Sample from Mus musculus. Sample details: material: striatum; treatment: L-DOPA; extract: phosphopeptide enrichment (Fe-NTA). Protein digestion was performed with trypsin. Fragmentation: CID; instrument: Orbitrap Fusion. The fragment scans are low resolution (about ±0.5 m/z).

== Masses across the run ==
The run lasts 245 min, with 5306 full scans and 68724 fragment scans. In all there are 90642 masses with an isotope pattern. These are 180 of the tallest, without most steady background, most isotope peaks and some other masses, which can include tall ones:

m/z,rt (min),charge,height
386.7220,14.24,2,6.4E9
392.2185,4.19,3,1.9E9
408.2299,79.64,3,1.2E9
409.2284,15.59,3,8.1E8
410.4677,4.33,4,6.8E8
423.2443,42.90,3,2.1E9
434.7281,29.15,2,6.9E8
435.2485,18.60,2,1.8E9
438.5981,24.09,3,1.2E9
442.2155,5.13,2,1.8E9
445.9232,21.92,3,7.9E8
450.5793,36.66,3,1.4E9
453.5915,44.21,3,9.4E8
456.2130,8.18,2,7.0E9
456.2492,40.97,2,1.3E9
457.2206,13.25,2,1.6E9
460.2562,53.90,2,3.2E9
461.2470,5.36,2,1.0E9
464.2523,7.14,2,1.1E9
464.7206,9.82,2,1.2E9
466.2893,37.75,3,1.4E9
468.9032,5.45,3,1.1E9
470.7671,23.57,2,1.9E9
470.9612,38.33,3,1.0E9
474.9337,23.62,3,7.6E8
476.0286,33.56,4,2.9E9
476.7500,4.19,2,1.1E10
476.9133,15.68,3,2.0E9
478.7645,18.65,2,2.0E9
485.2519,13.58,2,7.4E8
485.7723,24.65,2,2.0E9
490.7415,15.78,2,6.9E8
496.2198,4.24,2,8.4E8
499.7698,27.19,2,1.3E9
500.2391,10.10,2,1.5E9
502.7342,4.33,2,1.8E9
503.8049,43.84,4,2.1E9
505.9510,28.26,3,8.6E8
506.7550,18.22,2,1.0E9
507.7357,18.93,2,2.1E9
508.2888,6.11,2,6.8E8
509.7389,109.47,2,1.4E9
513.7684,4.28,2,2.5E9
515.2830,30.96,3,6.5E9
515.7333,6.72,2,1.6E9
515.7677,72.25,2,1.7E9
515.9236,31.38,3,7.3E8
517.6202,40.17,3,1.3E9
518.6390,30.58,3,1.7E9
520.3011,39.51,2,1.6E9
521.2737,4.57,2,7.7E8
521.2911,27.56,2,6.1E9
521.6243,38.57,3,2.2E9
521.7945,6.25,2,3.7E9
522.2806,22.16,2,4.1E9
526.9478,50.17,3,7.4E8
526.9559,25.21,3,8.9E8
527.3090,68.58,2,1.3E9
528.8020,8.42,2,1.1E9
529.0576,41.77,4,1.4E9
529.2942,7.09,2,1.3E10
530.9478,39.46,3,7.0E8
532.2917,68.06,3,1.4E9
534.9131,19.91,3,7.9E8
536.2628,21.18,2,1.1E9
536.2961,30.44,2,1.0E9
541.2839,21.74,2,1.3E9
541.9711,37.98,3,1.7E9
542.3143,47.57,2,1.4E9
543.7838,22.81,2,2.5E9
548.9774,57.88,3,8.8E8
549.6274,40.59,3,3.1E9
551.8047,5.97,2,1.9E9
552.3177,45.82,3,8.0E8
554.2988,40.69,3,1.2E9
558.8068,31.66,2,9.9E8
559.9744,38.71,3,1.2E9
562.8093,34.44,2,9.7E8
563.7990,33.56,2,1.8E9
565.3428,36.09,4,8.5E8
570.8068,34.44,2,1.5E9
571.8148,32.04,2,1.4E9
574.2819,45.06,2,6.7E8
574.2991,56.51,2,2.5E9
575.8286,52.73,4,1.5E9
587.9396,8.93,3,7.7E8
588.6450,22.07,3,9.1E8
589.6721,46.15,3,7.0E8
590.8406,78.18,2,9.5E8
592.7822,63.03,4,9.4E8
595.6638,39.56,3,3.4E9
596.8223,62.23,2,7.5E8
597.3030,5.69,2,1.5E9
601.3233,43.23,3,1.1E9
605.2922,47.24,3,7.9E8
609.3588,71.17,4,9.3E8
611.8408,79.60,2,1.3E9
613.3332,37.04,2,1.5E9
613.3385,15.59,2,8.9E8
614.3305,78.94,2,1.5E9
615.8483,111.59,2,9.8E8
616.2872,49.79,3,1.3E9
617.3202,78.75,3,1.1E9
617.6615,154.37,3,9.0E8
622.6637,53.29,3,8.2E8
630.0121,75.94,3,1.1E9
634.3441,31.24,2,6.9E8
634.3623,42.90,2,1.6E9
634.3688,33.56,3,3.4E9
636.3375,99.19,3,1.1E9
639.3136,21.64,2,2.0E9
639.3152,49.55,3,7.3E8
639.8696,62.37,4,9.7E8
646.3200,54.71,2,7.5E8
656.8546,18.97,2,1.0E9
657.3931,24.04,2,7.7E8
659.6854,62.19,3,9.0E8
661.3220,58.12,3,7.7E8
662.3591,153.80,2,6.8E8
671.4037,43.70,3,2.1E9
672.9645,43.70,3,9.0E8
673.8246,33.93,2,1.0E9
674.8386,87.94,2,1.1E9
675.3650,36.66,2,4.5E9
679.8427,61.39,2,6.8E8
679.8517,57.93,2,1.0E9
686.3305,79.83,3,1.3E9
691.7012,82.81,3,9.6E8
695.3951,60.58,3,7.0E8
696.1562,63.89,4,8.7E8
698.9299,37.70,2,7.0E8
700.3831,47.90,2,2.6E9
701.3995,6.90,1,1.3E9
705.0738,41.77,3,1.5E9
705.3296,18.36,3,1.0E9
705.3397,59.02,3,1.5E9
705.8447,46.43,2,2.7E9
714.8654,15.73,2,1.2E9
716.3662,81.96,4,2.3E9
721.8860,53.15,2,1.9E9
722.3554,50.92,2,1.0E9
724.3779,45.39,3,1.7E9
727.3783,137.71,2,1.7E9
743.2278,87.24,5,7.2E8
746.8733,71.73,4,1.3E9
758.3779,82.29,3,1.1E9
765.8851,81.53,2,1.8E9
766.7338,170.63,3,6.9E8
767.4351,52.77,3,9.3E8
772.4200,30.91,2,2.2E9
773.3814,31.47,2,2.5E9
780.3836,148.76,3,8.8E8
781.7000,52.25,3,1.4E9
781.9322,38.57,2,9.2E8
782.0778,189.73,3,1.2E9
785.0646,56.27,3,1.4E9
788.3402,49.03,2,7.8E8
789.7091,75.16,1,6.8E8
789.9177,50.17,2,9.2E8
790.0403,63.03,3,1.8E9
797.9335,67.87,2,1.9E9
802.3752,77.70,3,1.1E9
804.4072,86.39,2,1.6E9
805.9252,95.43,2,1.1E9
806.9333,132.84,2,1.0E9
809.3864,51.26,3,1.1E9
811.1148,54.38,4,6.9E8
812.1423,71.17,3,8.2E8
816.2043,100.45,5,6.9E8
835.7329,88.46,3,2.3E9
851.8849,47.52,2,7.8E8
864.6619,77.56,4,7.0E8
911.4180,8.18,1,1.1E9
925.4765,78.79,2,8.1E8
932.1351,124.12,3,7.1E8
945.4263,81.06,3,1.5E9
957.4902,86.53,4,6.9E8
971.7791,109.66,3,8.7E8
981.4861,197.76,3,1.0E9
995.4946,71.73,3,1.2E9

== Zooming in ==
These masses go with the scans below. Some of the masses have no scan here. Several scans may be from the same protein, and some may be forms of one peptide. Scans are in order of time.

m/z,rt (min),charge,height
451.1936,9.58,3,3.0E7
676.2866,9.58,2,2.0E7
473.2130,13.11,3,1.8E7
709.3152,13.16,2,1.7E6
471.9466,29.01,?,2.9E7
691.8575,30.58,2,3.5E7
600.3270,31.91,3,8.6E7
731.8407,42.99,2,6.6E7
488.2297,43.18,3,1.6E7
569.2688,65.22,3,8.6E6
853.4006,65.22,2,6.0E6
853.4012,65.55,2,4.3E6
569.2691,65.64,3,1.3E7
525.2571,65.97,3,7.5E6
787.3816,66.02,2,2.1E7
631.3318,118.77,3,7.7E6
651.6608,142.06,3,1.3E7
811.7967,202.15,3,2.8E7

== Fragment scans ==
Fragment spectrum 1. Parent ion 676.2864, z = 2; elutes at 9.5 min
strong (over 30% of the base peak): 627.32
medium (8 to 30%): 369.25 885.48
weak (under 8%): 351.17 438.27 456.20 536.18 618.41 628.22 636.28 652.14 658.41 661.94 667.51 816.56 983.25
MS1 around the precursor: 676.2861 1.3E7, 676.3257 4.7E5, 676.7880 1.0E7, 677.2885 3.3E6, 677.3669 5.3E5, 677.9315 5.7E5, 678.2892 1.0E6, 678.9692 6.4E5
Ranking:
1) [+229.1629]-SSHC[+57.0215]DS[+79.9663]PPR, 0.90
Fragment annotation: 369.25: y3; 536.18: y4; 816.56: b5; 983.25: b6; 351.17: y3-18; 438.27: y4-98; 885.48: b6-98; 627.32: p-98^2; 667.51: p-18^2

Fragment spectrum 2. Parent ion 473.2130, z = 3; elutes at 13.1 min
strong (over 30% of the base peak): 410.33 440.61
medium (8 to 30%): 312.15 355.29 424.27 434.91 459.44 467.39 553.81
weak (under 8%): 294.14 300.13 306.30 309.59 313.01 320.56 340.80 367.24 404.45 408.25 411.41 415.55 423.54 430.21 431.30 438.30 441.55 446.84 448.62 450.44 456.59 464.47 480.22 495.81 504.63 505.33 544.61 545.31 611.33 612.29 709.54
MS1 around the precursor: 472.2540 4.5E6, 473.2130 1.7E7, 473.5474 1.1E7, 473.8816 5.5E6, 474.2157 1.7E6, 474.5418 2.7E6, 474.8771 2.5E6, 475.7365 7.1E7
Ranking:
1) [+229.1629]-HLC[+57.0215]S[+79.9663]PSDHR, 0.99
Fragment annotation: 312.15: y2; 611.33: y5; 306.30: y5^2; 367.24: b1; 480.22: b2; 553.81: b7^2; 355.29: b4-98^2; 504.63: b7-98^2; 440.61: p-98^3; 467.39: p-18^3; 612.29: y5 13C

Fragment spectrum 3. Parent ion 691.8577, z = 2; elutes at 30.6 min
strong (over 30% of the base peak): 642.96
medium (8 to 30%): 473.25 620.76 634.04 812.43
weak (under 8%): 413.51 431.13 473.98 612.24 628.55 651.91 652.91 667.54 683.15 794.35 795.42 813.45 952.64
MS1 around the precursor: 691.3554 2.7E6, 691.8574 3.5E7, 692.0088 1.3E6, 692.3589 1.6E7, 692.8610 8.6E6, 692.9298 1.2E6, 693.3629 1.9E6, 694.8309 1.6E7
Ranking:
1) [+229.1629]-NSPNTS[+79.9663]PK[+229.1629], 0.75
2) [+229.1629]-NSPNT[+79.9663]SPK[+229.1629], 0.10
Fragment annotation (top candidate): 473.25: y2; 952.64: y6; 812.43: b6-98; 642.96: p-98^2; 813.45: b6-98 13C

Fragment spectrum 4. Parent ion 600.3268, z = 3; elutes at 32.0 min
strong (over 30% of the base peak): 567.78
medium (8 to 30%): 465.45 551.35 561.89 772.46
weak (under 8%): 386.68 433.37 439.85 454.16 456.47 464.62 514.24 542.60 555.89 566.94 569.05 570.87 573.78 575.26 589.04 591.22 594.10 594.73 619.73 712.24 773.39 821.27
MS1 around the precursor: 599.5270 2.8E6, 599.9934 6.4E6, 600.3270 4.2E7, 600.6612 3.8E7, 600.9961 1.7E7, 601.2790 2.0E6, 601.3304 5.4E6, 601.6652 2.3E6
Ranking:
1) [+229.1629]-K[+229.1629]SEGS[+79.9663]PNQGK[+229.1629], 0.80
2) [+229.1629]-K[+229.1629]S[+79.9663]EGSPNQGK[+229.1629], 0.05
Fragment annotation (top candidate): 772.46: y5; 465.45: b5-98^2; 570.87: b7-98^2; 567.78: p-98^3; 773.39: y5 13C

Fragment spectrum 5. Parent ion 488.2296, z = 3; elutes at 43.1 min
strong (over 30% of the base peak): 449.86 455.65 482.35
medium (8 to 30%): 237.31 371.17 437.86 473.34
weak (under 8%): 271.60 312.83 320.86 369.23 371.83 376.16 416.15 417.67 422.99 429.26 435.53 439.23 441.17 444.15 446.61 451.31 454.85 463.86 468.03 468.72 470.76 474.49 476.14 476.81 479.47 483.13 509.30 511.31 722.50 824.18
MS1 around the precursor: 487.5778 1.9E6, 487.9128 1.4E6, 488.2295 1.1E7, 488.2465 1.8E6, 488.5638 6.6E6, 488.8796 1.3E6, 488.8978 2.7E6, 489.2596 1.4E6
Ranking:
1) [+229.1629]-NS[+79.9663]PNTS[+79.9663]PK[+229.1629], 0.98
Fragment annotation: 473.34: y2; 237.31: y2^2; 320.86: y3^2; 371.17: y4^2; 476.81: y6^2; 722.50: b4; 271.60: y3-98^2; 312.83: b4-98^2; 455.65: p-98^3; 482.35: p-18^3; 474.49: y2 13C

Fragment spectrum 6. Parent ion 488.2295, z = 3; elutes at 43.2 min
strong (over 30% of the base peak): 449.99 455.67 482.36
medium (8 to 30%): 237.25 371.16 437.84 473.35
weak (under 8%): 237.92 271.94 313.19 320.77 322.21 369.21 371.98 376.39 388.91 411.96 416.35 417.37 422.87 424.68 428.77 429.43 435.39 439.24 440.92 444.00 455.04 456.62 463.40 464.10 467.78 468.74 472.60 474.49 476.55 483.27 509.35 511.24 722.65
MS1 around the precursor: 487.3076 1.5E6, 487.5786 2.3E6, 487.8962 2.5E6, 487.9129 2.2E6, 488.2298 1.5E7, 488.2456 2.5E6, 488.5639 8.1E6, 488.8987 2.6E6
Same precursor as scan 5 and at about the same time. Shared peaks include scan 5's y2, y2^2, y3^2 and y4^2.
Ranking:
1) [+229.1629]-NS[+79.9663]PNTS[+79.9663]PK[+229.1629], 0.90
Fragment annotation: 473.35: y2; 237.25: y2^2; 320.77: y3^2; 371.16: y4^2; 467.78: y6-18^2; 455.67: p-98^3; 482.36: p-18^3; 474.49: y2 13C

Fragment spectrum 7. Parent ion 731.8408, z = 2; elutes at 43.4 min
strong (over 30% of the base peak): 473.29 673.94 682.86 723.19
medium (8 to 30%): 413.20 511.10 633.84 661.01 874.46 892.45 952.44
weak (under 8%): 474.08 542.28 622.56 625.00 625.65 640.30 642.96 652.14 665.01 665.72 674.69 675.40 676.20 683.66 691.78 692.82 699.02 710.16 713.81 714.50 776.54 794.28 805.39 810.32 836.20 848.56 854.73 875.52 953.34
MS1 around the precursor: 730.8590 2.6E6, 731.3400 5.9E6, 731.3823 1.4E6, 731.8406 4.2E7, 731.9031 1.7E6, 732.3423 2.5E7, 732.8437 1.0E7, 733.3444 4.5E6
Ranking:
1) [+229.1629]-NS[+79.9663]PNTS[+79.9663]PK[+229.1629], 0.98
Fragment annotation: 473.29: y2; 640.30: y3; 952.44: y6; 511.10: b2; 542.28: y3-98; 413.20: b2-98; 805.39: b5-18; 892.45: b6-98; 682.86: p-98^2; 723.19: p-18^2; 953.34: y6 13C

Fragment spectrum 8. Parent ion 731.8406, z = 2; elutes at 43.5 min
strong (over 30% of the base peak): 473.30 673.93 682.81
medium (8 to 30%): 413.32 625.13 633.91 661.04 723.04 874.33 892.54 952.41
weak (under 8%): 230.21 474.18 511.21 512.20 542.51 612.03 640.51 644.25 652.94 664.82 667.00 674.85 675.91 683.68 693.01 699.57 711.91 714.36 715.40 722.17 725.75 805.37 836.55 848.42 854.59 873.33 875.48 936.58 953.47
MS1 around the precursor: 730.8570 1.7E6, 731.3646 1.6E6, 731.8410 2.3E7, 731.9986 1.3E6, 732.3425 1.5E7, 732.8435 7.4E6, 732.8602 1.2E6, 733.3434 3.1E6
The same precursor as scan 7 and at about the same time. The peaks in common include scan 7's b2, y2 and y6.
Ranking:
1) [+229.1629]-NS[+79.9663]PNTS[+79.9663]PK[+229.1629], 0.98
Fragment annotation: 473.30: y2; 952.41: y6; 511.21: b2; 722.17: b4; 854.59: y6-98; 413.32: b2-98; 805.37: b5-18; 682.81: p-98^2; 723.04: p-18^2; 474.18: y2 13C; 512.20: b2 13C; 953.47: y6 13C

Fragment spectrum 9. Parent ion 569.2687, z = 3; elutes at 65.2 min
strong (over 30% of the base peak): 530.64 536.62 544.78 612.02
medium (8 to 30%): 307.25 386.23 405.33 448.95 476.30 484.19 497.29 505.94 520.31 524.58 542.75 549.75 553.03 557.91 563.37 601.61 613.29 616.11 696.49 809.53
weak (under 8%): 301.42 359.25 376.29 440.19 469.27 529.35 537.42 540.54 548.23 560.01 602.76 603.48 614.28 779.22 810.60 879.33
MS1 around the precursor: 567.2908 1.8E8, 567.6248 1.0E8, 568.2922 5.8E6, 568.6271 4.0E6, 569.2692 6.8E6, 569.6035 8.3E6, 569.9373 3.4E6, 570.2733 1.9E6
Ranking:
1) [+229.1629]-SS[+79.9663]PDNSPVHGMLR, 0.90
2) [+229.1629]-S[+79.9663]SPDNSPVHGMLR, 0.10
Fragment annotation (top candidate): 476.30: y4; 613.29: y5; 307.25: y5^2; 809.53: y7; 405.33: y7^2; 505.94: y9^2; 612.02: y11^2; 484.19: b2; 696.49: b4; 616.11: b9^2; 386.23: b2-98; 448.95: y8^2 or b7-98^2; 536.62: p-98^3; 614.28: y5 13C; 810.60: y7 13C

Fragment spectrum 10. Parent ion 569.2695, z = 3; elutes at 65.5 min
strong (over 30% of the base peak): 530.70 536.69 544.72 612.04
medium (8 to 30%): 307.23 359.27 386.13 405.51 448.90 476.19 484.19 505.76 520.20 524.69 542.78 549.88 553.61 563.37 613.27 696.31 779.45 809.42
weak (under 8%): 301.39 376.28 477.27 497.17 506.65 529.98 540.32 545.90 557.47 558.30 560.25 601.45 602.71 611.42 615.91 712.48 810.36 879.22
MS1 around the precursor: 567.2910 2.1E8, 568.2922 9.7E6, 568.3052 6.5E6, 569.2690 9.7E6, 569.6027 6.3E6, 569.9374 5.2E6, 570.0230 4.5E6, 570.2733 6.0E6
Same precursor as scan 9 and at about the same time. Recurring here: that scan's b4, b9^2, y4, y5, y5^2, y7, y9^2 and y11^2.
Ranking:
1) [+229.1629]-SS[+79.9663]PDNSPVHGMLR, 0.90
2) [+229.1629]-S[+79.9663]SPDNSPVHGMLR, 0.10
Fragment annotation (top candidate): 476.19: y4; 613.27: y5; 307.23: y5^2; 809.42: y7; 505.76: y9^2; 612.04: y11^2; 484.19: b2; 696.31: b4; 615.91: b9^2; 386.13: b2-98; 448.90: y8^2 or b7-98^2; 536.69: p-98^3; 477.27: y4 13C

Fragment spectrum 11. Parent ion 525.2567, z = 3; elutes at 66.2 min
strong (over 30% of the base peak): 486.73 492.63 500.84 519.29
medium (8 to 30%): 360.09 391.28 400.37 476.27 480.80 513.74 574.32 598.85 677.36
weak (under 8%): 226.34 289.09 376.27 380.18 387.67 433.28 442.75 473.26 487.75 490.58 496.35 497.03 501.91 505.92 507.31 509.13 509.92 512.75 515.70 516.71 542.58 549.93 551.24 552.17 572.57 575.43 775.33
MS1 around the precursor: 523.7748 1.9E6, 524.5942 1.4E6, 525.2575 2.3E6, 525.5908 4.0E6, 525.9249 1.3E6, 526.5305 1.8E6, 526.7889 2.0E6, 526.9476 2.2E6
Ranking:
1) [+229.1629]-GGYST[+79.9663]PQTLANR, 0.75
2) [+229.1629]-GGYS[+79.9663]TPQTLANR, 0.20
Fragment annotation (top candidate): 289.09: y2; 360.09: y3; 473.26: y4; 574.32: y5; 400.37: y7^2; 507.31: b3; 775.33: b5; 500.84: b7^2; 551.24: b8^2; 391.28: y7-18^2; 677.36: b5-98; 387.67: b6-98^2; 598.85: b9-18^2; 492.63: p-98^3; 519.29: p-18^3; 575.43: y5 13C

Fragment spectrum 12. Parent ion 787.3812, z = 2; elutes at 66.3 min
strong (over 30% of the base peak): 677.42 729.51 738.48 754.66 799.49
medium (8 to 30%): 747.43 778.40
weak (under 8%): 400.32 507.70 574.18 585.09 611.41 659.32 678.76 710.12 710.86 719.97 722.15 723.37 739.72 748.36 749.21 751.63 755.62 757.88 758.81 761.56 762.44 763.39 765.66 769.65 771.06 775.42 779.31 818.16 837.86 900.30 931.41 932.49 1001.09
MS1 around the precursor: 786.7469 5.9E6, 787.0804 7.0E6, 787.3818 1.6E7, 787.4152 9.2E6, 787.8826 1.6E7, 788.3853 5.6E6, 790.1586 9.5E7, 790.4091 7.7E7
Ranking:
1) [+229.1629]-GGYS[+79.9663]TPQTLANR, 0.65
2) [+229.1629]-GGYST[+79.9663]PQTLANR, 0.25
Fragment annotation (top candidate): 799.49: y7; 400.32: y7^2; 775.42: b5; 677.42: b5-98; 747.43: a5; 738.48: p-98^2; 778.40: p-18^2

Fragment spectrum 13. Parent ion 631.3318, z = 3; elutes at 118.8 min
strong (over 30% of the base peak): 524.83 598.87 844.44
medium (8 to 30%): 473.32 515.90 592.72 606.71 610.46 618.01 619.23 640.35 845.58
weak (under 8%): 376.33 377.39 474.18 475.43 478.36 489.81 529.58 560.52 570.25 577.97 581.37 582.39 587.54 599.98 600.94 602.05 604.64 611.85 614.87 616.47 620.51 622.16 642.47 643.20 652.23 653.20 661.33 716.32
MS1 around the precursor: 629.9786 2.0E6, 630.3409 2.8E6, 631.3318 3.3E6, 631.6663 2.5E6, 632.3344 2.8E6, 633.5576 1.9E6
Ranking:
1) [+229.1629]-LEDEQPPTLS[+79.9663]PK[+229.1629], 0.98
Fragment annotation: 376.33: y1; 473.32: y2; 640.35: y3; 524.83: y7^2; 716.32: b4; 844.44: b5; 515.90: y7-18^2; 618.01: b9-18^2; 598.87: p-98^3; 474.18: y2 13C; 845.58: b5 13C

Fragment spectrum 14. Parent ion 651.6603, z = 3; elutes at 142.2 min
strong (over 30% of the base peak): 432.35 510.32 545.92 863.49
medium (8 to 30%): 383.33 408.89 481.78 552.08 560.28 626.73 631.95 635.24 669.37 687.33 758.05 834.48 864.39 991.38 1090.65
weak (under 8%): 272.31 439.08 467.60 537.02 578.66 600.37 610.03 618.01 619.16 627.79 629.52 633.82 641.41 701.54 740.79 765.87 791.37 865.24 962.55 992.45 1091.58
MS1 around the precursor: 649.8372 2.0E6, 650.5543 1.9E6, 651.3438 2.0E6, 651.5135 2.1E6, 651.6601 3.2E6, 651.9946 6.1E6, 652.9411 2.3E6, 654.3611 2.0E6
Ranking:
1) [+229.1629]-LQESFQGAPDVIS[+79.9663]PR, 0.99
Fragment annotation: 272.31: y2; 439.08: y3; 552.08: y4; 863.49: y7; 432.35: y7^2; 467.60: y8^2; 991.38: y9; 560.28: y10^2; 633.82: y11^2; 600.37: b3; 687.33: b4; 834.48: b5; 962.55: b6; 481.78: b6^2; 510.32: b7^2; 1090.65: b8; 545.92: b8^2; 701.54: b11^2; 758.05: b12^2; 383.33: y7-98^2; 669.37: b4-18; 537.02: b8-18^2; 864.39: y7 13C; 992.45: y9 13C; 1091.58: b8 13C

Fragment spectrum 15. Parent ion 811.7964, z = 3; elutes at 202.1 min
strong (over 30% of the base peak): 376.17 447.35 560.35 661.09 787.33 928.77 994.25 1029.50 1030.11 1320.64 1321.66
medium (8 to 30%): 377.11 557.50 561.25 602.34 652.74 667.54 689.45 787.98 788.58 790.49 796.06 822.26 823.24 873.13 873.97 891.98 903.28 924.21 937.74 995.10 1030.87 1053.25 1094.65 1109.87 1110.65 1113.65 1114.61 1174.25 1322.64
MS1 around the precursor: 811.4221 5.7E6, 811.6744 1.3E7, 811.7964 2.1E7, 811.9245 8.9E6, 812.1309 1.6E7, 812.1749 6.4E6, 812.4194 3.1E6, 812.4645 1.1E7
Ranking:
1) [+229.1629]-QPS[+79.9663]ITTGVNIPIITELAK[+229.1629], 0.55
2) [+229.1629]-QPSIT[+79.9663]TGVNIPIITELAK[+229.1629], 0.25
3) [+229.1629]-QPSITT[+79.9663]GVNIPIITELAK[+229.1629], 0.15
Fragment annotation (top candidate): 376.17: y1; 447.35: y2; 560.35: y3; 689.45: y4; 790.49: y5; 1113.65: y8; 557.50: y8^2; 1320.64: b10; 661.09: b10^2; 822.26: b13^2; 873.13: b14^2; 937.74: b15^2; 1029.50: b17^2; 928.77: b15-18^2; 994.25: b16^2 or b7; 377.11: y1 13C; 561.25: y3 13C; 1114.61: y8 13C

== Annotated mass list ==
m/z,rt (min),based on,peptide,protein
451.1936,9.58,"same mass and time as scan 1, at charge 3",[+229.1629]-SSHC[+57.0215]DS[+79.9663]PPR,Bnip3
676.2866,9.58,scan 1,[+229.1629]-SSHC[+57.0215]DS[+79.9663]PPR,Bnip3
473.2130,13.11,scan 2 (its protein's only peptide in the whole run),[+229.1629]-HLC[+57.0215]S[+79.9663]PSDHR,Srsf12 (rests on one peptide)
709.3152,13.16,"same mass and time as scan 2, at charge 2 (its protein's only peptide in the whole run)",[+229.1629]-HLC[+57.0215]S[+79.9663]PSDHR,Srsf12 (rests on one peptide)
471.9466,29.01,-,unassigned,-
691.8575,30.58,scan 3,[+229.1629]-NSPNTS[+79.9663]PK[+229.1629] (site uncertain),Kcnma1
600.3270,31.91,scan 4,[+229.1629]-K[+229.1629]SEGS[+79.9663]PNQGK[+229.1629] (site uncertain),Rrbp1
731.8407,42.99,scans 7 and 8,[+229.1629]-NS[+79.9663]PNTS[+79.9663]PK[+229.1629],Kcnma1
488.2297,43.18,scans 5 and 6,[+229.1629]-NS[+79.9663]PNTS[+79.9663]PK[+229.1629],Kcnma1
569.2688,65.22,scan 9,[+229.1629]-SS[+79.9663]PDNSPVHGMLR (site uncertain),Kcnma1
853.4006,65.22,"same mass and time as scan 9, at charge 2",[+229.1629]-SS[+79.9663]PDNSPVHGMLR (site uncertain),Kcnma1
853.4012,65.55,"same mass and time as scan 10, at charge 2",[+229.1629]-SS[+79.9663]PDNSPVHGMLR (site uncertain),Kcnma1
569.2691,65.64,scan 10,[+229.1629]-SS[+79.9663]PDNSPVHGMLR (site uncertain),Kcnma1
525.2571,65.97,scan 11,[+229.1629]-GGYST[+79.9663]PQTLANR (site uncertain),Kcnma1
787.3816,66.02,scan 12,[+229.1629]-GGYS[+79.9663]TPQTLANR (site uncertain),Kcnma1
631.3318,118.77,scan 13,[+229.1629]-LEDEQPPTLS[+79.9663]PK[+229.1629],Kcnma1
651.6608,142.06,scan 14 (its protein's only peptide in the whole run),[+229.1629]-LQESFQGAPDVIS[+79.9663]PR,Trim46 (rests on one peptide)
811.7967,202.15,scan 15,[+229.1629]-QPS[+79.9663]ITTGVNIPIITELAK[+229.1629] (site uncertain),Kcnma1

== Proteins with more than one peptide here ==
- Scans 3, 5, 6, 7, 8, 9, 10, 11, 12, 13 and 15: 5 peptides of Calcium-activated potassium channel subunit alpha-1 (Kcnma1, Q08460). These scans cover residues 702-713, 723-730, 923-953 and 1057-1068 of its 1209 residues.